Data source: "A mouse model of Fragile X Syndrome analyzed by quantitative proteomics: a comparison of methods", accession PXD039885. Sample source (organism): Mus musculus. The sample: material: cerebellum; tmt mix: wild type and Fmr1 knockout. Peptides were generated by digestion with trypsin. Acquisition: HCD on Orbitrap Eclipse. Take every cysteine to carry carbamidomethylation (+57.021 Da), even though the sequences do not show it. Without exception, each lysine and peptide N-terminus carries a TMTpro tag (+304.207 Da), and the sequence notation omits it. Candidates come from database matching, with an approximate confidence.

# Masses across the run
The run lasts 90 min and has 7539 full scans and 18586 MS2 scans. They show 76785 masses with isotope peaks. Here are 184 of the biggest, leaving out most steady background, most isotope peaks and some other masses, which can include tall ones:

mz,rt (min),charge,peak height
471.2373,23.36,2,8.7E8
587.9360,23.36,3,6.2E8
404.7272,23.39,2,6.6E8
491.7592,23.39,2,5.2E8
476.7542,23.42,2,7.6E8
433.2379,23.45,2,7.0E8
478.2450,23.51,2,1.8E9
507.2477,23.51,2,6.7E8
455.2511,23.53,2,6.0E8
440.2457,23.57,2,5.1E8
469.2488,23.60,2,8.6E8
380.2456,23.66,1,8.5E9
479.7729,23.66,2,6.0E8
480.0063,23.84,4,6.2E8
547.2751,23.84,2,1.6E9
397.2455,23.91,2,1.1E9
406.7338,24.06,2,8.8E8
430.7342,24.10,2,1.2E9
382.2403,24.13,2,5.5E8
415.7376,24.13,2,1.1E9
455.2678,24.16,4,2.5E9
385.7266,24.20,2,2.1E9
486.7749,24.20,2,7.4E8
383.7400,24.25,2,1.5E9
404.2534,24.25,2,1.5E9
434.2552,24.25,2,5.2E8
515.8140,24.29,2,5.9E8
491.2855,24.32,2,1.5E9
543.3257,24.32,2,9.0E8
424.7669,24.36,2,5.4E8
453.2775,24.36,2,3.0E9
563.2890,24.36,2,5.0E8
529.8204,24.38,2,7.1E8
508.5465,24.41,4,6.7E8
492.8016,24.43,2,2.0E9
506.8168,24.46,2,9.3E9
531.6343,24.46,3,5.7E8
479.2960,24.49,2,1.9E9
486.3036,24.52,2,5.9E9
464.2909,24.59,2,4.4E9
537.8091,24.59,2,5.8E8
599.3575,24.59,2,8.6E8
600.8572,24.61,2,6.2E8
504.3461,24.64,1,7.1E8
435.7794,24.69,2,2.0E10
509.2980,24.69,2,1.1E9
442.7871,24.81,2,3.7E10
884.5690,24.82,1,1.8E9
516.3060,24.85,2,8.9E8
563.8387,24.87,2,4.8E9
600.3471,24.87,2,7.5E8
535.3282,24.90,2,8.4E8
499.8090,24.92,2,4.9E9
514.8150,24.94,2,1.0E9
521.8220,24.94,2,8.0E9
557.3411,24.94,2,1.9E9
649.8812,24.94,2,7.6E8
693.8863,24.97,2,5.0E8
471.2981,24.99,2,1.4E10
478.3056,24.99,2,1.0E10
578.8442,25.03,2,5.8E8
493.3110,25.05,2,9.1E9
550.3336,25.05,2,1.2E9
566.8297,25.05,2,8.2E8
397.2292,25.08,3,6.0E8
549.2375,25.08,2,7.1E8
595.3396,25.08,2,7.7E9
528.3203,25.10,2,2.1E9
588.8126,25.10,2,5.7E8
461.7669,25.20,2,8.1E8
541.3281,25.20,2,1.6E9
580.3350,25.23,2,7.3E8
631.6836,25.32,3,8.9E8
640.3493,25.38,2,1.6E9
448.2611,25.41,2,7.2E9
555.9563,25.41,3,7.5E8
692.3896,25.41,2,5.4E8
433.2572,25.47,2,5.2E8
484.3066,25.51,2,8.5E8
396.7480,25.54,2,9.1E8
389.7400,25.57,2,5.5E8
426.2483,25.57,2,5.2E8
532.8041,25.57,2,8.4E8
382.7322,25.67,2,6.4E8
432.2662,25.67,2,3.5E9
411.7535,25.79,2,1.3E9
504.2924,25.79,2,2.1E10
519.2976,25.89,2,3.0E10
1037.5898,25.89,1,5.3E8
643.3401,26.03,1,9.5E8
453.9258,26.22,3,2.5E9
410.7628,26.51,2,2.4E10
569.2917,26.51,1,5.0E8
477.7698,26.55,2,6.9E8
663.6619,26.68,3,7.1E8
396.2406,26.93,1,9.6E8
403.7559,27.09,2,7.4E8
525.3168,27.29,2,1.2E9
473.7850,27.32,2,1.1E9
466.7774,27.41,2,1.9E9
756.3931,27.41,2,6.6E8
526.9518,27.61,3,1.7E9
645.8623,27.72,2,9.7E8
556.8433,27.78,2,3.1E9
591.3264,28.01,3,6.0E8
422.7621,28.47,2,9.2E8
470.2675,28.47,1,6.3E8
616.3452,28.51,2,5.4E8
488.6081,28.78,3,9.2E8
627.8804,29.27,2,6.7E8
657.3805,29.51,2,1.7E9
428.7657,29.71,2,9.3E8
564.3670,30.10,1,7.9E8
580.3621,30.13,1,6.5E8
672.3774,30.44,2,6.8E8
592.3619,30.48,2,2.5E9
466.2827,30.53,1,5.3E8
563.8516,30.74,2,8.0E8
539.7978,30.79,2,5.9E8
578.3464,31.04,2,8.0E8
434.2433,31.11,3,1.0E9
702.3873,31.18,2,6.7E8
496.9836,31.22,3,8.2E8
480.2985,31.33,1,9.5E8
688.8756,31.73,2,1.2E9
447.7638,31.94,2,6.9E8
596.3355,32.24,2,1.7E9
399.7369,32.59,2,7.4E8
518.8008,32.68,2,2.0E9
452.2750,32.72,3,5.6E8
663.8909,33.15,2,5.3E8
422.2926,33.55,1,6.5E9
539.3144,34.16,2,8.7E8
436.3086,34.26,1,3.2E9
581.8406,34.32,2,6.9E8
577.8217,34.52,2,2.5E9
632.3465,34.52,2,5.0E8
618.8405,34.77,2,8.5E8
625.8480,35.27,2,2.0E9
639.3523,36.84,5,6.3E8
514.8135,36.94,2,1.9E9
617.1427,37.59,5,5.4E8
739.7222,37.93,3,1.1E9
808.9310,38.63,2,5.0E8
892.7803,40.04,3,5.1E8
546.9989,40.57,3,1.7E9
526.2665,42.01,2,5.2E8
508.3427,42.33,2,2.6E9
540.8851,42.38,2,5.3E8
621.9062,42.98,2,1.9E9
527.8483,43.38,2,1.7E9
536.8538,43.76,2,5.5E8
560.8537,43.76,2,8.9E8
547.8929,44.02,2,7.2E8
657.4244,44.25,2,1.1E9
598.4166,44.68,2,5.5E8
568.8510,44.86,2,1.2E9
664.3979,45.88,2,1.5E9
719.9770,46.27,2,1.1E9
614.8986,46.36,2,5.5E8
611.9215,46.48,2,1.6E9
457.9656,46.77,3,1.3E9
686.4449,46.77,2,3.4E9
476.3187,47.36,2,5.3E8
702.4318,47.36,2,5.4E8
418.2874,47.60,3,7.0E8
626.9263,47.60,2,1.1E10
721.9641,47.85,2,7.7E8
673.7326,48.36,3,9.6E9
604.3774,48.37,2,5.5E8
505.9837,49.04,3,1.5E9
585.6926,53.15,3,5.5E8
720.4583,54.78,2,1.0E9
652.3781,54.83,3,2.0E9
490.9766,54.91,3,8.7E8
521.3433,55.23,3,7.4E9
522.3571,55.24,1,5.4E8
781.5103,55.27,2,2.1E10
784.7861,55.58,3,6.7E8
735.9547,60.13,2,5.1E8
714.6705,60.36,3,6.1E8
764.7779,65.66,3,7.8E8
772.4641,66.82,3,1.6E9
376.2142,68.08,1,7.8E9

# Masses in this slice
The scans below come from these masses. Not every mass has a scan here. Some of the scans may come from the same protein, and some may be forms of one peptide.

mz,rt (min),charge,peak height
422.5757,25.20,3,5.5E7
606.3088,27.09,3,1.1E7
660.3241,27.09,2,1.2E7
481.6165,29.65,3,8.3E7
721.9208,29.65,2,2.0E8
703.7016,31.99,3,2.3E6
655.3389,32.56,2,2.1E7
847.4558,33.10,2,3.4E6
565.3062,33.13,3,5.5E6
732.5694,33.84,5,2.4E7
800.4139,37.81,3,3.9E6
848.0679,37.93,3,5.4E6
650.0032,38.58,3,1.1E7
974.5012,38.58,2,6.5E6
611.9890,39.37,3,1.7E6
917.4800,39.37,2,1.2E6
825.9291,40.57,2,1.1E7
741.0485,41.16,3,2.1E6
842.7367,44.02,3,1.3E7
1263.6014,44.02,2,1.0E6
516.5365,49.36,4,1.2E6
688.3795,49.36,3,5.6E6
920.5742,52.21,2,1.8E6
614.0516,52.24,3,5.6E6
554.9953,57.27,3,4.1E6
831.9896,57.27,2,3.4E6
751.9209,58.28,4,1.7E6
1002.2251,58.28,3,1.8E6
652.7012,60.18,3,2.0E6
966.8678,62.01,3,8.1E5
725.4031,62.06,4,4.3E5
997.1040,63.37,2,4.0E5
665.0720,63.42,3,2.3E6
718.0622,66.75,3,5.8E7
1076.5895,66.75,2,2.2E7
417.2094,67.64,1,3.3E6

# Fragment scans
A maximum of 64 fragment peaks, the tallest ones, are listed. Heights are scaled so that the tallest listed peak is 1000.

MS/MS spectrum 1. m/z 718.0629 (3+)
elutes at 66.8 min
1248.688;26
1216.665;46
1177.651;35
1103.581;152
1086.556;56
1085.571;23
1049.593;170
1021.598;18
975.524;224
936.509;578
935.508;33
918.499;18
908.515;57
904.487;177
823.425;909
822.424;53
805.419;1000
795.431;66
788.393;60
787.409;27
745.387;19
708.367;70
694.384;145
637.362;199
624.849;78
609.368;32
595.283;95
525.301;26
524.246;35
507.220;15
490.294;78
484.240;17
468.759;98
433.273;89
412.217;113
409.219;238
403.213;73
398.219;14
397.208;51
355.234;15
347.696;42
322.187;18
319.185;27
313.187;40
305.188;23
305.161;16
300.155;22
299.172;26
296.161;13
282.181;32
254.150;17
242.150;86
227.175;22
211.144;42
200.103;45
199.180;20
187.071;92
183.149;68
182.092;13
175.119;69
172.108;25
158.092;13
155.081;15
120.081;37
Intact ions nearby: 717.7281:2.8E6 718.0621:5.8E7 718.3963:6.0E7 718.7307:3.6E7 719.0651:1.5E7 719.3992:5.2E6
Candidate sequences:
* QGFGELLQAVPLADSFR (99%)
Assignments:
| m/z | ion |
|---|---|
| 120.081 | imm(F) |
| 158.092 | y1-NH3 |
| 172.108 | internal QA-CO |
| 175.119 | y1 |
| 183.149 | internal PL-CO |
| 187.071 | internal GE |
| 199.180 | internal LL-CO |
| 200.103 | internal QA |
| 211.144 | internal PL |
| 227.175 | internal LL |
| 242.150 | internal LQ |
| 282.181 | internal PLA |
| 299.172 | internal QAV |
| 300.155 | internal GEL |
| 305.161 | y2-NH3 |
| 313.187 | internal LQA |
| 322.187 | y2 |
| 355.234 | internal LLQ |
| 397.208 | internal PLAD |
| 403.213 | y7^2 |
| 409.219 | y3 |
| 433.273 | b1 |
| 484.240 | internal PLADS |
| 490.294 | b2 |
| 507.220 | y4-NH3 |
| 524.246 | y4 |
| 595.283 | y5 |
| 609.368 | a3 |
| 637.362 | b3 |
| 694.384 | b4 |
| 708.367 | y6 |
| 787.409 | y7-H2O |
| 788.393 | y7-NH3 |
| 795.431 | a5 |
| 805.419 | y7 |
| 823.425 | b5 |
| 904.487 | y8 |
| 908.515 | a6 |
| 918.499 | b6-H2O |
| 936.509 | b6 |
| 975.524 | y9 |
| 1021.598 | a7 |
| 1049.593 | b7 |
| 1085.571 | y10-H2O |
| 1086.556 | y10-NH3 |
| 1103.581 | y10 |
| 1177.651 | b8 |
| 1216.665 | y11 |
| 1248.688 | b9 |

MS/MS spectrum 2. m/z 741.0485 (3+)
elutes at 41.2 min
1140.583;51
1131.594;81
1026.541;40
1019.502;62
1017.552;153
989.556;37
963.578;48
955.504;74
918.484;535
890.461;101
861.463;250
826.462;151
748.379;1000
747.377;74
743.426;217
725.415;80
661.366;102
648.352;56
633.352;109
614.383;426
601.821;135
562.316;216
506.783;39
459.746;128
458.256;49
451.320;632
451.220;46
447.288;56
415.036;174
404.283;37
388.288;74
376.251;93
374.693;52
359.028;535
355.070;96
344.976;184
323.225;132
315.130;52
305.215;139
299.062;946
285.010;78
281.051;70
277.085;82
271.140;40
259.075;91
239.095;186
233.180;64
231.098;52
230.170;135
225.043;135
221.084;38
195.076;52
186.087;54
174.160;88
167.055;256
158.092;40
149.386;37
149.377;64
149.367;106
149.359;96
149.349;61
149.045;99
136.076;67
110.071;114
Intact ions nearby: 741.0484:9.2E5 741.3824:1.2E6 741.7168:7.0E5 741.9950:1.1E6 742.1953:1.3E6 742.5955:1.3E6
Candidate sequences:
* AADADIGVNAEM[Oxidation]EYK (99%)
Assignments:
| m/z | ion |
|---|---|
| 136.076 | imm(Y) |
| 158.092 | internal NA-CO |
| 186.087 | internal NA |
| 259.075 | internal EM[Oxidation]-H2O |
| 271.140 | internal GVN |
| 277.085 | internal EM[Oxidation] |
| 305.215 | whole tag |
| 315.130 | internal NAE |
| 376.251 | b1 |
| 447.288 | b2 |
| 451.320 | y1 |
| 562.316 | b3 |
| 614.383 | y2 |
| 633.352 | b4 |
| 725.415 | y3-H2O |
| 743.426 | y3 |
| 748.379 | b5 |
| 826.462 | y4-CH4SO |
| 861.463 | b6 |
| 890.461 | y4 |
| 918.484 | b7 |
| 955.504 | y5-CH4SO |
| 989.556 | a8 |
| 1017.552 | b8 |
| 1019.502 | y5 |
| 1026.541 | y6-CH4SO |
| 1131.594 | b9 |
| 1140.583 | y7-CH4SO |

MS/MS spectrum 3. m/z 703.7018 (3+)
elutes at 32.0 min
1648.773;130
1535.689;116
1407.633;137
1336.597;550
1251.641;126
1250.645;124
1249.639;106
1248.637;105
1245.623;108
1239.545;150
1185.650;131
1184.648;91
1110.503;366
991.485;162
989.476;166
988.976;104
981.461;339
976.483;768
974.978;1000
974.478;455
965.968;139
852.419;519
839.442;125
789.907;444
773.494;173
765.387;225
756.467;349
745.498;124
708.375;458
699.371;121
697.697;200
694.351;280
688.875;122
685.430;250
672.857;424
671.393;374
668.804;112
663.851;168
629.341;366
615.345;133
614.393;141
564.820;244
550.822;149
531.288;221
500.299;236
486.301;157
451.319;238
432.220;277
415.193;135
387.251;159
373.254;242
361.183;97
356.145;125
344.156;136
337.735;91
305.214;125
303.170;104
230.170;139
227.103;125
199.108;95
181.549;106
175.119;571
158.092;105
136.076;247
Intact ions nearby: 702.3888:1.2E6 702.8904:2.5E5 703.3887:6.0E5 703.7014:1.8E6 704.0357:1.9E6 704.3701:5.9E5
Candidate sequences:
* RLGAAPEEESAYVAGER (99%)
Assignments:
| m/z | ion |
|---|---|
| 136.076 | imm(Y) |
| 158.092 | y1-NH3 |
| 175.119 | y1 |
| 199.108 | internal PE-CO |
| 227.103 | internal PE |
| 305.214 | whole tag |
| 344.156 | y3-NH3 |
| 356.145 | internal PEE |
| 361.183 | y3 |
| 387.251 | b5^2 |
| 415.193 | y4-NH3 |
| 432.220 | y4 |
| 500.299 | b7^2 |
| 531.288 | y5 |
| 564.820 | b8^2 |
| 614.393 | b3-NH3 |
| 629.341 | b9^2 |
| 663.851 | b10-H2O^2 |
| 668.804 | y12^2 |
| 672.857 | b10^2 |
| 685.430 | b4-NH3 |
| 694.351 | y6 |
| 697.697 | parent-H2O^3 |
| 699.371 | b11-H2O^2 |
| 708.375 | b11^2 |
| 745.498 | a5 |
| 756.467 | b5-NH3 |
| 765.387 | y7 |
| 773.494 | b5 |
| 789.907 | b12^2 |
| 839.442 | b13^2 |
| 852.419 | y8 |
| 981.461 | y9 |
| 1110.503 | y10 |
| 1239.545 | y11 |
| 1336.597 | y12 |
| 1407.633 | y13 |
| 1535.689 | y15 |
| 1648.773 | y16 |

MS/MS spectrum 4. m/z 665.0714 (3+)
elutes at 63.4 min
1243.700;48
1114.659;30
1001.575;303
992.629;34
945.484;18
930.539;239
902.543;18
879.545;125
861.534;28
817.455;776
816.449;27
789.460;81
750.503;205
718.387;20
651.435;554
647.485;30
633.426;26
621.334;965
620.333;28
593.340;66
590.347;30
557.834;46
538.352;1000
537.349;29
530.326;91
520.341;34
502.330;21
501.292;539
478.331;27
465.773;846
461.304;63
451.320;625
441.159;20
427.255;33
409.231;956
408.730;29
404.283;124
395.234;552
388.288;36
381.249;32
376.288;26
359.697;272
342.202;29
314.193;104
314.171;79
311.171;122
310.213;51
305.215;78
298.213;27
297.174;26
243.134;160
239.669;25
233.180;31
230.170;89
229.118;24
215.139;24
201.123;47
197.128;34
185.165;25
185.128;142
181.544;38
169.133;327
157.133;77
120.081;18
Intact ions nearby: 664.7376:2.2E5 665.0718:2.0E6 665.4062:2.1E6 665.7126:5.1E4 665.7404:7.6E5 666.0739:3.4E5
Candidate sequences:
* VGCPVLALEVLSK (99%)
Assignments:
| m/z | ion |
|---|---|
| 157.133 | internal LA-CO |
| 169.133 | internal PV-CO |
| 185.128 | internal LA |
| 197.128 | internal PV |
| 201.123 | internal LS |
| 215.139 | internal LE-CO |
| 229.118 | internal EV |
| 243.134 | internal LE |
| 298.213 | internal LAL |
| 305.215 | whole tag |
| 310.213 | internal PVL |
| 314.171 | internal ALE |
| 342.202 | internal LEV |
| 376.288 | a1 |
| 381.249 | internal PVLA |
| 404.283 | b1 |
| 427.255 | internal LALE |
| 451.320 | y1 |
| 461.304 | b2 |
| 520.341 | y2-H2O |
| 538.352 | y2 |
| 593.340 | a3 |
| 621.334 | b3 |
| 633.426 | y3-H2O |
| 651.435 | y3 |
| 718.387 | b4 |
| 750.503 | y4 |
| 789.460 | a5 |
| 817.455 | b5 |
| 861.534 | y5-H2O |
| 879.545 | y5 |
| 902.543 | a6 |
| 930.539 | b6 |
| 992.629 | y6 |
| 1001.575 | b7 |
| 1114.659 | b8 |
| 1243.700 | b9 |

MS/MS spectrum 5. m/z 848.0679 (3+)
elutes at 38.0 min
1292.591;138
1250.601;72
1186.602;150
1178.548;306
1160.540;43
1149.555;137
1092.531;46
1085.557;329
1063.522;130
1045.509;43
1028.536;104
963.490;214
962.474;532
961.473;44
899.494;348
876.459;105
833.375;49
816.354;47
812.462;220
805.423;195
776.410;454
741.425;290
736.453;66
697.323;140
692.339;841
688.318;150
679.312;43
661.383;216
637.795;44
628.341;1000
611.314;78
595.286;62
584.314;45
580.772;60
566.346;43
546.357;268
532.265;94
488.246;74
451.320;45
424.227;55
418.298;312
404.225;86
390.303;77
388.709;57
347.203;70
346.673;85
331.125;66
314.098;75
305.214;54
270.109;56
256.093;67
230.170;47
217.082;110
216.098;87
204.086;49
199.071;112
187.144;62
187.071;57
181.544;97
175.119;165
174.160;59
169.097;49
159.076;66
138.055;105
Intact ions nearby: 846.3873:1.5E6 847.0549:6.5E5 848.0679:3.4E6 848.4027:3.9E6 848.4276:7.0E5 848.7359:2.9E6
Candidate sequences:
* LQDDADTDNTGESALPTM[Oxidation]TAR (99%)
Assignments:
| m/z | ion |
|---|---|
| 159.076 | internal TG |
| 175.119 | y1 |
| 187.071 | internal DA |
| 199.071 | internal DT-H2O |
| 216.098 | internal NT |
| 217.082 | internal DT |
| 305.214 | whole tag |
| 331.125 | internal TDN |
| 346.673 | y6^2 |
| 347.203 | y3 |
| 390.303 | a1 |
| 418.298 | b1 |
| 546.357 | b2 |
| 595.286 | y5 |
| 628.341 | y6-CH4SO |
| 661.383 | b3 |
| 692.339 | y6 |
| 741.425 | y7-CH4SO |
| 776.410 | b4 |
| 805.423 | y7 |
| 812.462 | y8-CH4SO |
| 876.459 | y8 |
| 899.494 | y9-CH4SO |
| 962.474 | b6 |
| 963.490 | y9 |
| 1028.536 | y10-CH4SO |
| 1045.509 | b7-H2O |
| 1063.522 | b7 |
| 1085.557 | y11-CH4SO |
| 1092.531 | y10 |
| 1149.555 | y11 |
| 1160.540 | b8-H2O |
| 1178.548 | b8 |
| 1186.602 | y12-CH4SO |
| 1250.601 | y12 |
| 1292.591 | b9 |

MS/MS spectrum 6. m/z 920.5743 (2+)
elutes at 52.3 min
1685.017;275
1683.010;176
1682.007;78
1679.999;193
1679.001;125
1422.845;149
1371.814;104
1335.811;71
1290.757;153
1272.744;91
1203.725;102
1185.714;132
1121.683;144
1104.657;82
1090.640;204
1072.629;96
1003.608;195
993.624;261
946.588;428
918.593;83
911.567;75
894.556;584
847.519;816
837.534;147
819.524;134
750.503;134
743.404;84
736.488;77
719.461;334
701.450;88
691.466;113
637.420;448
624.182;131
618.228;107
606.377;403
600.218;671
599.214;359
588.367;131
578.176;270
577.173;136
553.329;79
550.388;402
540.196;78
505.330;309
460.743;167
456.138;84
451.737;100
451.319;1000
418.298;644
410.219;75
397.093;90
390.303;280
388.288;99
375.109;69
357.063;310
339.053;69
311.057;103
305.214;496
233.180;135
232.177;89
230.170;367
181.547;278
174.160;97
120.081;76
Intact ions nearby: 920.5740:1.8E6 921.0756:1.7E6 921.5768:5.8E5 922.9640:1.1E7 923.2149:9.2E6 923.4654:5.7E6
Candidate sequences:
* LSTLQVGSLSVK (99%)
Assignments:
| m/z | ion |
|---|---|
| 305.214 | whole tag |
| 390.303 | a1 |
| 418.298 | b1 |
| 451.319 | y1 |
| 505.330 | b2 |
| 550.388 | y2 |
| 588.367 | b3-H2O |
| 606.377 | b3 |
| 637.420 | y3 |
| 691.466 | a4 |
| 701.450 | b4-H2O |
| 719.461 | b4 |
| 750.503 | y4 |
| 819.524 | y5-H2O |
| 837.534 | y5 |
| 847.519 | b5 |
| 894.556 | y6 |
| 911.567 | parent-H2O^2 |
| 918.593 | a6 |
| 946.588 | b6 |
| 993.624 | y7 |
| 1003.608 | b7 |
| 1072.629 | b8-H2O |
| 1090.640 | b8 |
| 1104.657 | y8-NH3 |
| 1121.683 | y8 |
| 1185.714 | b9-H2O |
| 1203.725 | b9 |
| 1272.744 | b10-H2O |
| 1290.757 | b10 |
| 1335.811 | y10 |
| 1371.814 | b11-H2O |
| 1422.845 | y11 |

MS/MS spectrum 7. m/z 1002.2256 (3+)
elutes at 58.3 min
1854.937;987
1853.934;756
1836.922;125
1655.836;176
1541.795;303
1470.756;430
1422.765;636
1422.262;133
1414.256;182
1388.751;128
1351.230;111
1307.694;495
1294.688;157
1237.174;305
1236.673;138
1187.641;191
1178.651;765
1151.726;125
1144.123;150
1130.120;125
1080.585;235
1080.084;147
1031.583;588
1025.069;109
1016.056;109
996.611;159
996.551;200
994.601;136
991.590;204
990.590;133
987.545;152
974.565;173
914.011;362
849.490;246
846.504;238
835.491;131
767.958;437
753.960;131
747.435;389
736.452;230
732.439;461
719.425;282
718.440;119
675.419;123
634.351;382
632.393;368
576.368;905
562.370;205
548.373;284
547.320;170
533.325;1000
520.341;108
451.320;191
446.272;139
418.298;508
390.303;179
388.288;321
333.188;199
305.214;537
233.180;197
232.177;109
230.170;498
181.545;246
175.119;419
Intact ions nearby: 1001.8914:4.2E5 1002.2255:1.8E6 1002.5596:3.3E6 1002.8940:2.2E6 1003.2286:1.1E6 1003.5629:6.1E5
Candidate sequences:
* LDVSKPTNAYEFGQVLSTISAR (99%)
Assignments:
| m/z | ion |
|---|---|
| 175.119 | y1 |
| 305.214 | whole tag |
| 333.188 | y3 |
| 390.303 | a1 |
| 418.298 | b1 |
| 446.272 | y4 |
| 520.341 | internal SK |
| 533.325 | b2 |
| 547.320 | y5 |
| 576.368 | b5^2 |
| 632.393 | b3 |
| 634.351 | y6 |
| 675.419 | b7^2 |
| 718.440 | internal SKPT |
| 719.425 | b4 |
| 732.439 | b8^2 |
| 747.435 | y7 |
| 767.958 | b9^2 |
| 846.504 | y8 |
| 849.490 | b10^2 |
| 914.011 | b11^2 |
| 974.565 | y9 |
| 987.545 | b12^2 |
| 996.551 | parent-NH3^3 |
| 1016.056 | b13^2 |
| 1031.583 | y10 |
| 1080.084 | b14^2 |
| 1080.585 | b14^2 M+1 |
| 1151.726 | b5 |
| 1178.651 | y11 |
| 1236.673 | y20^2 |
| 1237.174 | y20^2 M+1 |
| 1307.694 | y12 |
| 1470.756 | y13 |
| 1541.795 | y14 |
| 1655.836 | y15 |
| 1836.922 | y17-NH3 |
| 1853.934 | y17 |
| 1854.937 | y17 M+1 |

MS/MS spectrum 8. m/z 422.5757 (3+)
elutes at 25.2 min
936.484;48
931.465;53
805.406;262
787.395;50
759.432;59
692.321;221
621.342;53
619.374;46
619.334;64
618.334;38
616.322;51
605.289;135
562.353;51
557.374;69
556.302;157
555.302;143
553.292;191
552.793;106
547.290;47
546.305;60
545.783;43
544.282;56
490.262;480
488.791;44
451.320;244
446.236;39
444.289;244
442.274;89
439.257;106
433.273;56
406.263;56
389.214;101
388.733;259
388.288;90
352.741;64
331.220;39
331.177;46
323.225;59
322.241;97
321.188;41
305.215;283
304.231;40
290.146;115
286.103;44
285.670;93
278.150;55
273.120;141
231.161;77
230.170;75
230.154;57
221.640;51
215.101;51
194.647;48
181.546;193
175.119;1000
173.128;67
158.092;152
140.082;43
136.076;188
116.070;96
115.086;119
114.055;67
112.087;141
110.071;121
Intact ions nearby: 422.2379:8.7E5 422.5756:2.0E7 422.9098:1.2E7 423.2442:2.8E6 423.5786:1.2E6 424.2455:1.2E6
Candidate sequences:
* RLSDTVDR (99%)
Assignments:
| m/z | ion |
|---|---|
| 112.087 | imm(R-NH3) |
| 158.092 | y1-NH3 |
| 175.119 | y1 |
| 215.101 | internal VD |
| 231.161 | b1^2 |
| 273.120 | y2-NH3 |
| 290.146 | y2 |
| 305.215 | whole tag |
| 331.220 | b3^2 |
| 388.733 | b4^2 |
| 389.214 | y3 |
| 439.257 | b5^2 |
| 488.791 | b6^2 |
| 490.262 | y4 |
| 546.305 | b7^2 |
| 557.374 | b2-NH3 |
| 605.289 | y5 |
| 692.321 | y6 |
| 759.432 | b4-NH3 |
| 787.395 | y7-H2O |
| 805.406 | y7 |

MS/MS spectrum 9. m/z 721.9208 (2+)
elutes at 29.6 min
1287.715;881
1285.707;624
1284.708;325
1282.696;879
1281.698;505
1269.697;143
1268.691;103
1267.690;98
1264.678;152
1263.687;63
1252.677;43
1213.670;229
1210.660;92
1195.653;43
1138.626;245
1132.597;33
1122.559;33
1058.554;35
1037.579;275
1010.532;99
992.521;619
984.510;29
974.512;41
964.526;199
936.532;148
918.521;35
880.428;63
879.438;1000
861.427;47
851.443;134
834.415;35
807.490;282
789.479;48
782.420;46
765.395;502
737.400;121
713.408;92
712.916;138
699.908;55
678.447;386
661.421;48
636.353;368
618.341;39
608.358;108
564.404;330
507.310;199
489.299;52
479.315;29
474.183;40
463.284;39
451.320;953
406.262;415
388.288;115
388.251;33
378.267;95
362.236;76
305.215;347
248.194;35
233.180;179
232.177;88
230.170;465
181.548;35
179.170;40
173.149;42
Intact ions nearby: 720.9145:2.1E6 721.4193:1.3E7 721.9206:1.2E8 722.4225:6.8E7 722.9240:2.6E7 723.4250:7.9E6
Candidate sequences:
* TTEENIK (99%)
Assignments:
| m/z | ion |
|---|---|
| 305.215 | whole tag |
| 378.267 | a1 |
| 406.262 | b1 |
| 451.320 | y1 |
| 474.183 | internal TEEN |
| 479.315 | a2 |
| 489.299 | b2-H2O |
| 507.310 | b2 |
| 564.404 | y2 |
| 608.358 | a3 |
| 618.341 | b3-H2O |
| 636.353 | b3 |
| 661.421 | y3-NH3 |
| 678.447 | y3 |
| 712.916 | parent-H2O^2 |
| 713.408 | parent-NH3^2 |
| 737.400 | a4 |
| 765.395 | b4 |
| 789.479 | y4-H2O |
| 807.490 | y4 |
| 851.443 | a5 |
| 861.427 | b5-H2O |
| 879.438 | b5 |
| 918.521 | y5-H2O |
| 936.532 | y5 |
| 964.526 | a6 |
| 974.512 | b6-H2O |
| 992.521 | b6 |
| 1037.579 | y6 |

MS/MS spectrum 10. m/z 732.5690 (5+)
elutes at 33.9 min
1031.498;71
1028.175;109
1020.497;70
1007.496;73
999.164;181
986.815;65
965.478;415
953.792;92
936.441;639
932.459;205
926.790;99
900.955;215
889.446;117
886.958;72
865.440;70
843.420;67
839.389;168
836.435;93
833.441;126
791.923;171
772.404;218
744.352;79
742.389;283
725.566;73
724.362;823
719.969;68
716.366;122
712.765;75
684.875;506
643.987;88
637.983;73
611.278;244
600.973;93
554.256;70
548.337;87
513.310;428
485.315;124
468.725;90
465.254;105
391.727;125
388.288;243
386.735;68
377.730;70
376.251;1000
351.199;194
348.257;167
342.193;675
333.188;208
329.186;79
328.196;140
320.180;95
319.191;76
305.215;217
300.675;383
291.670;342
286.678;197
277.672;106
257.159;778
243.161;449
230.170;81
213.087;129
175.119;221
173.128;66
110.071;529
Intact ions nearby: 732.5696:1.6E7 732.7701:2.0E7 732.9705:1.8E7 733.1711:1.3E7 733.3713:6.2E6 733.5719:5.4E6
Candidate sequences:
* AHSTVETERLDQEEM[Oxidation]VDKPDIGSYER (99%)
Assignments:
| m/z | ion |
|---|---|
| 110.071 | imm(H) |
| 175.119 | y1 |
| 213.087 | internal PD |
| 257.159 | b2^2 |
| 291.670 | b3-H2O^2 |
| 300.675 | b3^2 |
| 305.215 | whole tag |
| 342.193 | b4-H2O^2 |
| 348.257 | a1 |
| 351.199 | b4^2 |
| 376.251 | b1 |
| 391.727 | b5-H2O^2 |
| 465.254 | b6^2 |
| 468.725 | y8^2 |
| 485.315 | a2 |
| 513.310 | b2 |
| 548.337 | internal DK |
| 554.256 | y4 |
| 600.973 | b13^3 |
| 611.278 | y5 |
| 643.987 | b14^3 |
| 684.875 | y9^2 |
| 724.362 | y6 |
| 742.389 | y10^2 |
| 744.352 | y16^3 |
| 772.404 | b11^2 |
| 791.923 | y11^2 |
| 833.441 | y12-CH4SO^2 |
| 836.435 | b12^2 |
| 839.389 | y7 |
| 865.440 | y12^2 |
| 900.955 | b13^2 |
| 936.441 | y8 |
| 953.792 | y21^3 |
| 965.478 | b14^2 |
| 986.815 | y22^3 |
| 1020.497 | y23^3 |

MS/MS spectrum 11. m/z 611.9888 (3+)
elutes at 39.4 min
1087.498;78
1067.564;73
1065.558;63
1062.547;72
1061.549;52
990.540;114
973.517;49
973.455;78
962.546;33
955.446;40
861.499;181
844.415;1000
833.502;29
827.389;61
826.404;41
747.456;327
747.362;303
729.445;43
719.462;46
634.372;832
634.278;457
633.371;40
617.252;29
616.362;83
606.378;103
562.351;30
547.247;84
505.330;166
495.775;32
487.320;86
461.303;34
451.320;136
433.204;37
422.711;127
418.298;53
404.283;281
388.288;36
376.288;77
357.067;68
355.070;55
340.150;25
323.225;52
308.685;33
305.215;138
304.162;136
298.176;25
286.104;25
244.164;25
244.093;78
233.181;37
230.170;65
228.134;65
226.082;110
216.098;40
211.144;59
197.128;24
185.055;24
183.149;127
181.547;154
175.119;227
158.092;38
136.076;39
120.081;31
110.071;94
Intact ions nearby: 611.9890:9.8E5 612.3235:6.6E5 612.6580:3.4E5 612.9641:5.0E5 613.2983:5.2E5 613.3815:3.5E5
Candidate sequences:
* VTELNEPLSNEER (99%)
Assignments:
| m/z | ion |
|---|---|
| 158.092 | y1-NH3 |
| 175.119 | y1 |
| 183.149 | internal PL-CO |
| 211.144 | internal PL |
| 216.098 | internal NE-CO |
| 226.082 | internal NE-H2O |
| 228.134 | internal LN |
| 244.093 | internal NE |
| 298.176 | internal PLS |
| 304.162 | y2 |
| 305.215 | whole tag |
| 376.288 | a1 |
| 404.283 | b1 |
| 422.711 | y7^2 |
| 433.204 | y3 |
| 487.320 | b2-H2O |
| 505.330 | b2 |
| 547.247 | y4 |
| 606.378 | a3 |
| 616.362 | b3-H2O |
| 617.252 | y5-NH3 |
| 634.278 | y5 |
| 634.372 | b3 |
| 719.462 | a4 |
| 729.445 | b4-H2O |
| 747.362 | y6 |
| 747.456 | b4 |
| 826.404 | y7-H2O |
| 827.389 | y7-NH3 |
| 833.502 | a5 |
| 844.415 | y7 |
| 861.499 | b5 |
| 955.446 | y8-H2O |
| 962.546 | a6 |
| 973.455 | y8 |
| 973.517 | b6-NH3 |
| 990.540 | b6 |
| 1087.498 | y9 |

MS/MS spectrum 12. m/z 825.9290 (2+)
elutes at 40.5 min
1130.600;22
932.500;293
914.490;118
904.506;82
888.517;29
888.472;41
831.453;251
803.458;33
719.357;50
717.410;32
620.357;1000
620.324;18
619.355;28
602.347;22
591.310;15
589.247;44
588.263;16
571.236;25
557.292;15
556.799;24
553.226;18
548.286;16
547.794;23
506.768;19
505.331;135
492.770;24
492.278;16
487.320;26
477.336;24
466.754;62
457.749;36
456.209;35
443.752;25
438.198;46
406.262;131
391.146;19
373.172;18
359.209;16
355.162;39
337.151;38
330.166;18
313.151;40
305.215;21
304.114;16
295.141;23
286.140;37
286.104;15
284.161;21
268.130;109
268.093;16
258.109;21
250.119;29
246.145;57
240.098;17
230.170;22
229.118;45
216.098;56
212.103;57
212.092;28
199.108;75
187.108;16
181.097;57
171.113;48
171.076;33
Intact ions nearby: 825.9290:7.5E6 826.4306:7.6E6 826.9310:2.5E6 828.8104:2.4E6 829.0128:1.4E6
Candidate sequences:
* TVDPNTPTSSTNL (99%)
Assignments:
| m/z | ion |
|---|---|
| 171.113 | internal TP-CO |
| 181.097 | internal TP-H2O |
| 199.108 | internal TP |
| 212.103 | internal PN |
| 216.098 | internal NT |
| 229.118 | y2-NH3 |
| 246.145 | y2 |
| 268.130 | internal PTS-H2O |
| 286.140 | internal PTS |
| 295.141 | internal PNT-H2O |
| 305.215 | whole tag |
| 313.151 | internal PNT |
| 330.166 | y3-NH3 |
| 373.172 | internal PTSS |
| 406.262 | b1 |
| 477.336 | a2 |
| 487.320 | b2-H2O |
| 505.331 | b2 |
| 588.263 | internal PTSSTN |
| 602.347 | b3-H2O |
| 620.357 | b3 |
| 717.410 | b4 |
| 719.357 | y7 |
| 803.458 | a5 |
| 831.453 | b5 |
| 904.506 | a6 |
| 914.490 | b6-H2O |
| 932.500 | b6 |
| 1130.600 | b8 |

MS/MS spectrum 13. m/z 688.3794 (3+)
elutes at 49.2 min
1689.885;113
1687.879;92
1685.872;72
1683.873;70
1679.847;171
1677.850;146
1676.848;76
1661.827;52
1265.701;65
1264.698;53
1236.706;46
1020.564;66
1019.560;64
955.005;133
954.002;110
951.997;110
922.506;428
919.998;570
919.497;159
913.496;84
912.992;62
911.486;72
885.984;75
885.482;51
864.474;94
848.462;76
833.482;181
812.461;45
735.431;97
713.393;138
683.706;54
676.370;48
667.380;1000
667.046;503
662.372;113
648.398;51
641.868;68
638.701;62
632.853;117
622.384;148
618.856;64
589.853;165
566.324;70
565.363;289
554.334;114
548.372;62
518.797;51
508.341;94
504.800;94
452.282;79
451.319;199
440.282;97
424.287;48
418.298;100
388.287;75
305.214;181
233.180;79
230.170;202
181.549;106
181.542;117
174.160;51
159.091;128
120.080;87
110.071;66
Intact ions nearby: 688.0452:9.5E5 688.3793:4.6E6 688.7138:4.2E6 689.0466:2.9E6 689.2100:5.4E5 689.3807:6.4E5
Candidate sequences:
* FLREWVESM[Oxidation]GGK (99%)
Assignments:
| m/z | ion |
|---|---|
| 120.080 | imm(F) |
| 159.091 | imm(W) |
| 305.214 | whole tag |
| 424.287 | a1 |
| 451.319 | y1 |
| 452.282 | b1 |
| 508.341 | y2 |
| 518.797 | b5^2 |
| 565.363 | b2 |
| 632.853 | b7^2 |
| 648.398 | y4-CH4SO |
| 667.046 | parent-CH4SO^3 |
| 667.380 | parent-CH4SO^3 M+1 |
| 676.370 | b8^2 |
| 735.431 | y5-CH4SO |
| 833.482 | b4-NH3 |
| 864.474 | y6-CH4SO |
| 1019.560 | b5-NH3 |
| 1020.564 | b5-NH3 M+1 |
| 1236.706 | a7 |
| 1264.698 | b7 |
| 1265.701 | b7 M+1 |

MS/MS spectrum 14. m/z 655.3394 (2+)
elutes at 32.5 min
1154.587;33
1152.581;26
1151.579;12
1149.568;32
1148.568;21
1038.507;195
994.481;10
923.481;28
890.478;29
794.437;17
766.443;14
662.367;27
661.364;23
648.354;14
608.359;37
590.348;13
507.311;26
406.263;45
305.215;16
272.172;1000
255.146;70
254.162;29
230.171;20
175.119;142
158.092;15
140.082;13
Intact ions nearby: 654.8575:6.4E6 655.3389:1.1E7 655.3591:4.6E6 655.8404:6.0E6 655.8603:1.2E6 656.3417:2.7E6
Candidate sequences:
* TTTWEDPR (99%)
Assignments:
| m/z | ion |
|---|---|
| 158.092 | y1-NH3 |
| 175.119 | y1 |
| 254.162 | y2-H2O |
| 255.146 | y2-NH3 |
| 272.172 | y2 |
| 305.215 | whole tag |
| 406.263 | b1 |
| 507.311 | b2 |
| 590.348 | b3-H2O |
| 608.359 | b3 |
| 766.443 | a4 |
| 794.437 | b4 |
| 923.481 | b5 |
| 1038.507 | b6 |

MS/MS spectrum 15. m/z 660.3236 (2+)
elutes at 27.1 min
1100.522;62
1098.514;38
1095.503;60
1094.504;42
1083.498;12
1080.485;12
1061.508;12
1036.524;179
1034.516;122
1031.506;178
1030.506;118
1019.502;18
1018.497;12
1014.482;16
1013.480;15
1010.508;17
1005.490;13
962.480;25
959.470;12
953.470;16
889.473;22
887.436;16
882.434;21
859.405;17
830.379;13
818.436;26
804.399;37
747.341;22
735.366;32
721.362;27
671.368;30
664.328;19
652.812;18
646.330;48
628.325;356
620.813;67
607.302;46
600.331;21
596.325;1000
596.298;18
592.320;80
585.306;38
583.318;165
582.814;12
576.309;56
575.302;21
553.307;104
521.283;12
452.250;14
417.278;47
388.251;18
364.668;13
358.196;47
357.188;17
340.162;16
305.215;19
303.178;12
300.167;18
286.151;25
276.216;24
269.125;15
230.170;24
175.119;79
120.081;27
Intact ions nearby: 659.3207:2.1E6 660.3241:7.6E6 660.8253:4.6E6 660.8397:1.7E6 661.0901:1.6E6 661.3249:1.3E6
Candidate sequences:
* M[Oxidation]M[Oxidation]EAFAQR (90%)
Assignments:
| m/z | ion |
|---|---|
| 120.081 | imm(F) |
| 175.119 | y1 |
| 286.151 | y2-NH3 |
| 303.178 | y2 |
| 305.215 | whole tag |
| 357.188 | y3-NH3 |
| 452.250 | b1 |
| 521.283 | y4 |
| 592.320 | y5 |
| 628.325 | parent-CH4SO^2 |
| 664.328 | b3-CH4SO |
| 721.362 | y6 |
| 735.366 | b4-CH4SO |
| 804.399 | y7-CH4SO |
| 882.434 | b5-CH4SO |
| 953.470 | b6-CH4SO |

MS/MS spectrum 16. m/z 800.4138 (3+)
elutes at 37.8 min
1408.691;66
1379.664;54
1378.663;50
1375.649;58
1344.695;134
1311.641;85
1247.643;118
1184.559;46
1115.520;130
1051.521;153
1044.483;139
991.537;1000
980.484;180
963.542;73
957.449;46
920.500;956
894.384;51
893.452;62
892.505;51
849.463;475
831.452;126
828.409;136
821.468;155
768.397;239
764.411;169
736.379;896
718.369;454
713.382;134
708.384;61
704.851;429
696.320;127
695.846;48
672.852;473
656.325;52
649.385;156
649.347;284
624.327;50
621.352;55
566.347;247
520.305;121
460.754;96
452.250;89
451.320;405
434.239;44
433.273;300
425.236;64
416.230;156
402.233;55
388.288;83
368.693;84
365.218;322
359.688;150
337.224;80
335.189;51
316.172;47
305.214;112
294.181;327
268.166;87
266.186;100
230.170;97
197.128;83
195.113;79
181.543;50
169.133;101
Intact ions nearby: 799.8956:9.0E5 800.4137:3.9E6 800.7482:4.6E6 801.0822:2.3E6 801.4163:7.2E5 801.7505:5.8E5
Candidate sequences:
* QSESIAAPPVASEDM[Oxidation]DK (99%)
Assignments:
| m/z | ion |
|---|---|
| 169.133 | internal PV-CO |
| 195.113 | internal PP |
| 197.128 | internal PV |
| 268.166 | internal PVA |
| 294.181 | internal PPV |
| 305.214 | whole tag |
| 365.218 | internal APPV |
| 433.273 | b1 |
| 451.320 | y1 |
| 452.250 | internal PPVAS |
| 520.305 | b2 |
| 566.347 | y2 |
| 621.352 | a3 |
| 624.327 | y9-CH4SO^2 |
| 649.347 | b3 |
| 649.385 | y3-CH4SO |
| 656.325 | y9^2 |
| 672.852 | y10-CH4SO^2 |
| 695.846 | y10-H2O^2 |
| 704.851 | y10^2 |
| 708.384 | a4 |
| 713.382 | y3 |
| 718.369 | b4-H2O |
| 736.379 | b4 |
| 764.411 | y4-CH4SO |
| 821.468 | a5 |
| 828.409 | y4 |
| 831.452 | b5-H2O |
| 849.463 | b5 |
| 892.505 | a6 |
| 893.452 | y5-CH4SO |
| 920.500 | b6 |
| 957.449 | y5 |
| 963.542 | a7 |
| 980.484 | y6-CH4SO |
| 991.537 | b7 |
| 1044.483 | y6 |
| 1051.521 | y7-CH4SO |
| 1115.520 | y7 |
| 1247.643 | y9-CH4SO |
| 1311.641 | y9 |
| 1344.695 | y10-CH4SO |
| 1408.691 | y10 |

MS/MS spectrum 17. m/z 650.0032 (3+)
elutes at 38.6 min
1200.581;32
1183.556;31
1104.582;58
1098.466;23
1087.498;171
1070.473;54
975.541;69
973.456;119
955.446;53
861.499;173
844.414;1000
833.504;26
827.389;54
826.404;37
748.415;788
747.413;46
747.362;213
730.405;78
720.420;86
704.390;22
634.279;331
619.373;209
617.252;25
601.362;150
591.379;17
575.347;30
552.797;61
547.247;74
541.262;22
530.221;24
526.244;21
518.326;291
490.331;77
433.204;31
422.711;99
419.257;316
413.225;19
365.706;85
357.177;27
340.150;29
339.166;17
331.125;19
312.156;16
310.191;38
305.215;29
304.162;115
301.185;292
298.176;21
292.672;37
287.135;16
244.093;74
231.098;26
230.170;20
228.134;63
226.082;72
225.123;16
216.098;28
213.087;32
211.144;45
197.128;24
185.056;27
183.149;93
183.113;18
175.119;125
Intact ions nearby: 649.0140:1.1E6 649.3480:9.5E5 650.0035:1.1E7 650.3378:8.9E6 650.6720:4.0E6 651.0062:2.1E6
Compared with scan 11, the neutral mass is about 114.04 Da heavier. Shared peaks include that scan's y3, y4, y5, y6, y7, y7^2, y8 and y9. Shifted by that mass: that scan's b1 to 518.326 (b2 here), b2 to 619.373 (b3 here), b3 to 748.415 (b4 here), b4 to 861.499 (b5 here), b5 to 975.541 (b6 here).
Candidate sequences:
* NVTELNEPLSNEER (99%)
Assignments:
| m/z | ion |
|---|---|
| 175.119 | y1 |
| 183.149 | internal PL-CO |
| 211.144 | internal PL |
| 213.087 | internal TE-H2O |
| 216.098 | internal NE-CO |
| 226.082 | internal NE-H2O |
| 228.134 | internal LN |
| 231.098 | internal TE |
| 244.093 | internal NE |
| 287.135 | y2-NH3 |
| 298.176 | internal PLS |
| 304.162 | y2 |
| 305.215 | whole tag |
| 331.125 | internal SNE |
| 339.166 | internal ELN-H2O |
| 357.177 | internal ELN |
| 419.257 | b1 |
| 422.711 | y7^2 |
| 433.204 | y3 |
| 490.331 | a2 |
| 518.326 | b2 |
| 530.221 | y4-NH3 |
| 541.262 | internal PLSNE |
| 547.247 | y4 |
| 591.379 | a3 |
| 601.362 | b3-H2O |
| 617.252 | y5-NH3 |
| 619.373 | b3 |
| 634.279 | y5 |
| 720.420 | a4 |
| 730.405 | b4-H2O |
| 747.362 | y6 |
| 748.415 | b4 |
| 826.404 | y7-H2O |
| 827.389 | y7-NH3 |
| 833.504 | a5 |
| 844.414 | y7 |
| 861.499 | b5 |
| 955.446 | y8-H2O |
| 973.456 | y8 |
| 975.541 | b6 |
| 1070.473 | y9-NH3 |
| 1087.498 | y9 |
| 1104.582 | b7 |
| 1183.556 | y10-NH3 |
| 1200.581 | y10 |

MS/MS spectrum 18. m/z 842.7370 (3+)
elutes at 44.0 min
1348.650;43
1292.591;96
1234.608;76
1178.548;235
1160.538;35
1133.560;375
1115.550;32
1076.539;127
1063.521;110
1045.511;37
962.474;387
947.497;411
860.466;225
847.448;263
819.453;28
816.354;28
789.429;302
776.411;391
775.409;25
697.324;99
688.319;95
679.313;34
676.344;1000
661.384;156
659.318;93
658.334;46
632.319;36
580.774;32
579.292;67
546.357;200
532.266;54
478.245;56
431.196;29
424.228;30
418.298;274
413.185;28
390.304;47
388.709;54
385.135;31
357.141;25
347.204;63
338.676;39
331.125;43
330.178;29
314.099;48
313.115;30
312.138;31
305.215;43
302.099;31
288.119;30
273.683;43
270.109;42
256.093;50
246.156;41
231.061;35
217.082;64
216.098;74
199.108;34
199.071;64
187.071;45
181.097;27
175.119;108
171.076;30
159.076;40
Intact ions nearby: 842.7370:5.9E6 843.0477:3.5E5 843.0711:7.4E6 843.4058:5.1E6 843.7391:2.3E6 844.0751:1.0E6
Relative to scan 5, the neutral mass is about 15.99 Da lighter. Shared peaks include that scan's b3, b4, b6, b7, b8, b9, y1 and y3. Shifted by that mass, divided by the ion's charge: scan 5's y5 to 579.292, y6 to 676.344, y6^2 to 338.676, y7 to 789.429, y8 to 860.466.
Candidate sequences:
* LQDDADTDNTGESALPTMTAR (99%)
Assignments:
| m/z | ion |
|---|---|
| 159.076 | internal TG |
| 175.119 | y1 |
| 181.097 | internal PT-H2O |
| 187.071 | internal DA |
| 199.071 | internal DT-H2O |
| 199.108 | internal PT |
| 216.098 | internal NT |
| 217.082 | internal DT |
| 231.061 | internal DD |
| 246.156 | y2 |
| 270.109 | internal ADT-H2O |
| 288.119 | internal ADT |
| 302.099 | internal DDA |
| 305.215 | whole tag |
| 313.115 | internal TDN-H2O |
| 330.178 | y3-NH3 |
| 331.125 | internal TDN |
| 338.676 | y6^2 |
| 347.204 | y3 |
| 390.304 | a1 |
| 418.298 | b1 |
| 431.196 | internal PTMT |
| 478.245 | y4 |
| 546.357 | b2 |
| 579.292 | y5 |
| 658.334 | y6-H2O |
| 659.318 | y6-NH3 |
| 661.384 | b3 |
| 676.344 | y6 |
| 776.411 | b4 |
| 789.429 | y7 |
| 819.453 | a5 |
| 847.448 | b5 |
| 860.466 | y8 |
| 947.497 | y9 |
| 962.474 | b6 |
| 1045.511 | b7-H2O |
| 1063.521 | b7 |
| 1076.539 | y10 |
| 1115.550 | y11-H2O |
| 1133.560 | y11 |
| 1160.538 | b8-H2O |
| 1178.548 | b8 |
| 1234.608 | y12 |
| 1292.591 | b9 |
| 1348.650 | y13 |

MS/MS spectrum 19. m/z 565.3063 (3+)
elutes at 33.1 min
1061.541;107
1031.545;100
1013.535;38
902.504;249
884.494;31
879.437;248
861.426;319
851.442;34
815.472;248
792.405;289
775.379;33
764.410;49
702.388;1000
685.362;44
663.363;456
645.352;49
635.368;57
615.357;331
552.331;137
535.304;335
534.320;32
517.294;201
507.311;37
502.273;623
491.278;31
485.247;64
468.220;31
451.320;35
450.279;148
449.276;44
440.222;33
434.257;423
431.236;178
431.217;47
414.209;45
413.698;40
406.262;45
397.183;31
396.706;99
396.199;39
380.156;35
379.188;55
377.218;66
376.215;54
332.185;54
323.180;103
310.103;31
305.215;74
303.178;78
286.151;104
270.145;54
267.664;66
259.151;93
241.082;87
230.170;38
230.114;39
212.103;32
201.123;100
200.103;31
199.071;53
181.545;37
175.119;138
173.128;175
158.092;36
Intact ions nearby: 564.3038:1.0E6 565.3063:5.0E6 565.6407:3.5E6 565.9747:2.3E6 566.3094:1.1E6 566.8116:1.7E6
Candidate sequences:
* ETQESLSLAQQR (99%)
Assignments:
| m/z | ion |
|---|---|
| 158.092 | y1-NH3 |
| 173.128 | internal SL-CO |
| 175.119 | y1 |
| 200.103 | internal AQ |
| 201.123 | internal SL |
| 212.103 | internal TQ-H2O |
| 230.114 | internal TQ |
| 286.151 | y2-NH3 |
| 303.178 | y2 |
| 305.215 | whole tag |
| 406.262 | a1 |
| 414.209 | y3-NH3 |
| 431.236 | y3 |
| 434.257 | b1 |
| 485.247 | y4-NH3 |
| 502.273 | y4 |
| 507.311 | a2 |
| 517.294 | b2-H2O |
| 535.304 | b2 |
| 615.357 | y5 |
| 635.368 | a3 |
| 645.352 | b3-H2O |
| 663.363 | b3 |
| 685.362 | y6-NH3 |
| 702.388 | y6 |
| 764.410 | a4 |
| 775.379 | b4-NH3 |
| 792.405 | b4 |
| 815.472 | y7 |
| 851.442 | a5 |
| 861.426 | b5-H2O |
| 879.437 | b5 |
| 884.494 | y8-H2O |
| 902.504 | y8 |
| 1013.535 | y9-H2O |
| 1031.545 | y9 |
| 1061.541 | b7-H2O |

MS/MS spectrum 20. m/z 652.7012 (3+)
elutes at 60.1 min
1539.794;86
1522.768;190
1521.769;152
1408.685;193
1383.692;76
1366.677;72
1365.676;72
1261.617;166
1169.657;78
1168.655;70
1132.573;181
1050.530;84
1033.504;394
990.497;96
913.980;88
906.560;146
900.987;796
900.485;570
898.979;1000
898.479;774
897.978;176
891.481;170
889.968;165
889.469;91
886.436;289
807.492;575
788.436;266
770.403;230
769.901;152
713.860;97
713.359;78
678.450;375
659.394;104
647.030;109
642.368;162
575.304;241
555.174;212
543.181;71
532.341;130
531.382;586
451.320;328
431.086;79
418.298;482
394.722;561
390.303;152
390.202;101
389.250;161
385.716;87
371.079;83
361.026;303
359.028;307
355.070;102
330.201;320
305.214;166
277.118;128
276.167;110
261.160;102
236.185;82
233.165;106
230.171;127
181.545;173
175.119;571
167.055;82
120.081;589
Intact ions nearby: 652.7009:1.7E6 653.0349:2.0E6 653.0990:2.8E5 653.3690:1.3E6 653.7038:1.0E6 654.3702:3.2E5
Candidate sequences:
* LLFEVFDENRLTR (85%)
* ILFEVFDENRLTR (10%)
Assignments for the leading candidate:
| m/z | ion |
|---|---|
| 120.081 | imm(F) |
| 175.119 | y1 |
| 233.165 | internal LF-CO |
| 261.160 | internal LF |
| 276.167 | y2 |
| 277.118 | internal FE |
| 305.214 | whole tag |
| 330.201 | y5^2 |
| 385.716 | y6-H2O^2 |
| 389.250 | y3 |
| 390.202 | internal LFE |
| 390.303 | a1 |
| 394.722 | y6^2 |
| 418.298 | b1 |
| 531.382 | b2 |
| 575.304 | y9^2 |
| 642.368 | y5-NH3 |
| 647.030 | parent-NH3^3 |
| 659.394 | y5 |
| 678.450 | b3 |
| 713.359 | y11^2 |
| 713.860 | y11^2 M+1 |
| 769.901 | y12^2 |
| 770.403 | y12^2 M+1 |
| 788.436 | y6 |
| 807.492 | b4 |
| 886.436 | y7-NH3 |
| 906.560 | b5 |
| 1033.504 | y8-NH3 |
| 1050.530 | y8 |
| 1132.573 | y9-NH3 |
| 1168.655 | b7 |
| 1169.657 | b7 M+1 |
| 1261.617 | y10-NH3 |
| 1408.685 | y11-NH3 |
| 1521.769 | y12-NH3 |
| 1522.768 | y12-NH3 M+1 |

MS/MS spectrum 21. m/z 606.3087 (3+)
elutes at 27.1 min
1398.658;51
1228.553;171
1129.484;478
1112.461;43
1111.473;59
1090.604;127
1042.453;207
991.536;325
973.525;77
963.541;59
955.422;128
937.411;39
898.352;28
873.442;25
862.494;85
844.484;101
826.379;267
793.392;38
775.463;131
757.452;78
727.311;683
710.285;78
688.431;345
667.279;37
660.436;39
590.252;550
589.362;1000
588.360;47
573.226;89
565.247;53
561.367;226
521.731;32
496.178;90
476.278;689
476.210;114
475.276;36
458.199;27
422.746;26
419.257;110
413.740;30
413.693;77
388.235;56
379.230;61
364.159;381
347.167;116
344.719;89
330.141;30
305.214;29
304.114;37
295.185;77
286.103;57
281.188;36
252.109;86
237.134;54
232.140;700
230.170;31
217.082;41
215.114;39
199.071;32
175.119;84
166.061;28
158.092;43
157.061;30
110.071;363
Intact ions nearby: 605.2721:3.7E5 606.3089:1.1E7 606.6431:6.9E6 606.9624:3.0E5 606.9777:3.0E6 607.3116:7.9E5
Candidate sequences:
* NGLVSSEVHNEDGR (99%)
Assignments:
| m/z | ion |
|---|---|
| 110.071 | imm(H) |
| 158.092 | y1-NH3 |
| 175.119 | y1 |
| 199.071 | internal SE-H2O |
| 215.114 | y2-NH3 |
| 217.082 | internal SE |
| 232.140 | y2 |
| 237.134 | internal VH |
| 252.109 | internal HN |
| 286.103 | internal SSE-H2O |
| 304.114 | internal SSE |
| 305.214 | whole tag |
| 330.141 | y3-NH3 |
| 347.167 | y3 |
| 364.159 | y6^2 |
| 413.693 | y7^2 |
| 419.257 | b1 |
| 458.199 | y4-H2O |
| 476.210 | y4 |
| 476.278 | b2 |
| 496.178 | internal HNED |
| 521.731 | y9^2 |
| 561.367 | a3 |
| 565.247 | y10^2 |
| 573.226 | y5-NH3 |
| 589.362 | b3 |
| 590.252 | y5 |
| 660.436 | a4 |
| 688.431 | b4 |
| 710.285 | y6-NH3 |
| 727.311 | y6 |
| 757.452 | b5-H2O |
| 775.463 | b5 |
| 793.392 | b12^2 |
| 826.379 | y7 |
| 844.484 | b6-H2O |
| 862.494 | b6 |
| 937.411 | y8-H2O |
| 955.422 | y8 |
| 963.541 | a7 |
| 973.525 | b7-H2O |
| 991.536 | b7 |
| 1042.453 | y9 |
| 1090.604 | b8 |
| 1111.473 | y10-H2O |
| 1112.461 | y10-NH3 |
| 1129.484 | y10 |
| 1228.553 | y11 |
| 1398.658 | y13 |

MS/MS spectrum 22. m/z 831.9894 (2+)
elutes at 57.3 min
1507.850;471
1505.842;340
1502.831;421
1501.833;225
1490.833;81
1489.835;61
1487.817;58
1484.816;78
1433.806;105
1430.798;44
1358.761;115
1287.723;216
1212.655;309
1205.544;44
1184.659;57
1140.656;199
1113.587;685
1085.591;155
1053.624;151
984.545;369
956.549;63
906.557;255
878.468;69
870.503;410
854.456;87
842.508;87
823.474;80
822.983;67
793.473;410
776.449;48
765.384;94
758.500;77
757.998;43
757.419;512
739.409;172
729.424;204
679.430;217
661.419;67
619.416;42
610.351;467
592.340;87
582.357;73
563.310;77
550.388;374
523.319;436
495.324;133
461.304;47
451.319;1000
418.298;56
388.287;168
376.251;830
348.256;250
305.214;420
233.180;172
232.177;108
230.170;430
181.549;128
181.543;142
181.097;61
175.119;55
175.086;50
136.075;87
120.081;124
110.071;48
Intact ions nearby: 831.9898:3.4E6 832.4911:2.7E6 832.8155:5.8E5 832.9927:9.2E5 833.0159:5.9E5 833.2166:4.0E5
Candidate sequences:
* AFSFLNEVK (99%)
Assignments:
| m/z | ion |
|---|---|
| 120.081 | imm(F) |
| 305.214 | whole tag |
| 348.256 | a1 |
| 376.251 | b1 |
| 451.319 | y1 |
| 495.324 | a2 |
| 523.319 | b2 |
| 550.388 | y2 |
| 582.357 | a3 |
| 592.340 | b3-H2O |
| 610.351 | b3 |
| 661.419 | y3-H2O |
| 679.430 | y3 |
| 729.424 | a4 |
| 739.409 | b4-H2O |
| 757.419 | b4 |
| 776.449 | y4-NH3 |
| 793.473 | y4 |
| 822.983 | parent-H2O^2 |
| 823.474 | parent-NH3^2 |
| 842.508 | a5 |
| 870.503 | b5 |
| 906.557 | y5 |
| 956.549 | a6 |
| 984.545 | b6 |
| 1053.624 | y6 |
| 1085.591 | a7 |
| 1113.587 | b7 |
| 1140.656 | y7 |
| 1184.659 | a8 |
| 1212.655 | b8 |
| 1287.723 | y8 |

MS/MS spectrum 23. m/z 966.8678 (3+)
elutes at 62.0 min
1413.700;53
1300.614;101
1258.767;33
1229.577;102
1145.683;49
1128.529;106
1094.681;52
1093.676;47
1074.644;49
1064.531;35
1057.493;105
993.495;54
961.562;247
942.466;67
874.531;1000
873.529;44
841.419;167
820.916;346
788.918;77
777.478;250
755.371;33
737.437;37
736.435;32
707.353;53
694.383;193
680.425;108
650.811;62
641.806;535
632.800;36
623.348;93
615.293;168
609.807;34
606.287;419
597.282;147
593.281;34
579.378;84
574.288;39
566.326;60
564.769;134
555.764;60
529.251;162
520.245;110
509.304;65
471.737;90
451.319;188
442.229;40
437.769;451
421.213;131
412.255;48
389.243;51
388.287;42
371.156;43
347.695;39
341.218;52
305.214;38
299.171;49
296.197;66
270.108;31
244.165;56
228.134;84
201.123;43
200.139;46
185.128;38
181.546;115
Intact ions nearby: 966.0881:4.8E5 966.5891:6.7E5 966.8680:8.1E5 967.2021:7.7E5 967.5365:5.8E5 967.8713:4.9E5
Candidate sequences:
* GFGGAM[Oxidation]TDATALNILALSPPTQK (99%)
Assignments:
| m/z | ion |
|---|---|
| 185.128 | internal AL |
| 200.139 | internal LN-CO |
| 201.123 | internal LS |
| 228.134 | internal LN |
| 299.171 | internal ALN |
| 305.214 | whole tag |
| 341.218 | internal LNI |
| 389.243 | y4^2 |
| 412.255 | internal ALNI |
| 437.769 | y5^2 |
| 451.319 | y1 |
| 509.304 | b2 |
| 566.326 | b3 |
| 579.378 | y2 |
| 623.348 | b4 |
| 680.425 | y3 |
| 694.383 | b5 |
| 777.478 | y4 |
| 841.419 | b6 |
| 874.531 | y5 |
| 942.466 | b7 |
| 961.562 | y6 |
| 993.495 | b8-CH4SO |
| 1057.493 | b8 |
| 1064.531 | b9-CH4SO |
| 1074.644 | y7 |
| 1128.529 | b9 |
| 1145.683 | y8 |
| 1229.577 | b10 |
| 1258.767 | y9 |
| 1300.614 | b11 |
| 1413.700 | b12 |

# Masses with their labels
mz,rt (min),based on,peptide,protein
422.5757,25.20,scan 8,RLSDTVDR,Ppfia2
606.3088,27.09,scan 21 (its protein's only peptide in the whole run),NGLVSSEVHNEDGR,Tmem106b (rests on one peptide)
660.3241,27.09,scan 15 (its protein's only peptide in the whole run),M[Oxidation]M[Oxidation]EAFAQR,Cyth1 (or a close relative) (rests on one peptide)
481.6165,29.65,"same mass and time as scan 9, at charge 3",TTEENIK,St13
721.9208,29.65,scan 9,TTEENIK,St13
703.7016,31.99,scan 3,RLGAAPEEESAYVAGER,Nsfl1c
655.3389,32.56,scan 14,TTTWEDPR,Nedd4l
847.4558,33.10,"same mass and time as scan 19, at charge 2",ETQESLSLAQQR,Ppfia2
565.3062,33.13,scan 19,ETQESLSLAQQR,Ppfia2
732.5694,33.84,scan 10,AHSTVETERLDQEEM[Oxidation]VDKPDIGSYER,Dmxl2
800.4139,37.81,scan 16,QSESIAAPPVASEDM[Oxidation]DK,Dmxl2
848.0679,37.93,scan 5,LQDDADTDNTGESALPTM[Oxidation]TAR,Kcnd2
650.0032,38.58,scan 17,NVTELNEPLSNEER,Ywhag
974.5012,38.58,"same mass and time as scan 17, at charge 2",NVTELNEPLSNEER,Ywhag
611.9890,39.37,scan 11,VTELNEPLSNEER,Ywhag
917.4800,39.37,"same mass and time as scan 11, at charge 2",VTELNEPLSNEER,Ywhag
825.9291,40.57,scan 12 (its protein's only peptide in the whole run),TVDPNTPTSSTNL,Cpt1c (rests on one peptide)
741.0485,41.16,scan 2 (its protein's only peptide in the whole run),AADADIGVNAEM[Oxidation]EYK,Cdh7 (rests on one peptide)
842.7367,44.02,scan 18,LQDDADTDNTGESALPTMTAR,Kcnd2
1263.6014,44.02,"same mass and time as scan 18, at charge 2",LQDDADTDNTGESALPTMTAR,Kcnd2
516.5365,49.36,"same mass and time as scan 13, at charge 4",FLREWVESM[Oxidation]GGK,St13
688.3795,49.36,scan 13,FLREWVESM[Oxidation]GGK,St13
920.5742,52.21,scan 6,LSTLQVGSLSVK,Hagh
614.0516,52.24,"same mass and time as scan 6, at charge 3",LSTLQVGSLSVK,Hagh
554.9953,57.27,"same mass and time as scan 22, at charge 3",AFSFLNEVK,Vamp7
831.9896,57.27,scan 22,AFSFLNEVK,Vamp7
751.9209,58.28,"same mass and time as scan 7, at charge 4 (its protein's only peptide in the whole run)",LDVSKPTNAYEFGQVLSTISAR,Spag1 (rests on one peptide)
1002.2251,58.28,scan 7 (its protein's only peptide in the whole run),LDVSKPTNAYEFGQVLSTISAR,Spag1 (rests on one peptide)
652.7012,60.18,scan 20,LLFEVFDENRLTR,Nedd4l (or a close relative)
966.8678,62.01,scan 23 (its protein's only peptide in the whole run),GFGGAM[Oxidation]TDATALNILALSPPTQK,Gba1 (rests on one peptide)
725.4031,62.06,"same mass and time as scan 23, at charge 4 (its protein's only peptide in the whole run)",GFGGAM[Oxidation]TDATALNILALSPPTQK,Gba1 (rests on one peptide)
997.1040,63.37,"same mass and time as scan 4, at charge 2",VGCPVLALEVLSK,Dmxl2
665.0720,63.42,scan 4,VGCPVLALEVLSK,Dmxl2
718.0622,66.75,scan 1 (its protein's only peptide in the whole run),QGFGELLQAVPLADSFR,Apex1 (rests on one peptide)
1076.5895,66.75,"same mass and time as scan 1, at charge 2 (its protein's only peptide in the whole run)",QGFGELLQAVPLADSFR,Apex1 (rests on one peptide)
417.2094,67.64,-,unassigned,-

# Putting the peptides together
- Scans 4, 10 and 16: 3 peptides of DmX-like protein 2 (Dmxl2, Q8BPN8). These scans cover residues 1894-1906, 2096-2121 and 2393-2409 of its 3032 residues.
- Scans 8 and 19: 2 peptides of Liprin-alpha-2 (Ppfia2, Q8BSS9). These scans cover residues 51-62 and 464-471 of its 1257 residues.
- Scans 9 and 13: 2 peptides of Hsc70-interacting protein (St13, Q99L47). These scans cover residues 30-41 and 63-69 of its 371 residues.
- Scans 11 and 17: 2 peptides of 14-3-3 protein gamma (Ywhag, P61982). These scans cover residues 29-42 of its 247 residues.
- Scans 14 and 20: 2 peptides of E3 ubiquitin-protein ligase NEDD4-like (Nedd4l, Q8CFI0). These scans cover residues 117-129 and 551-558 of its 1004 residues. 1 of the peptides could also come from a close relative.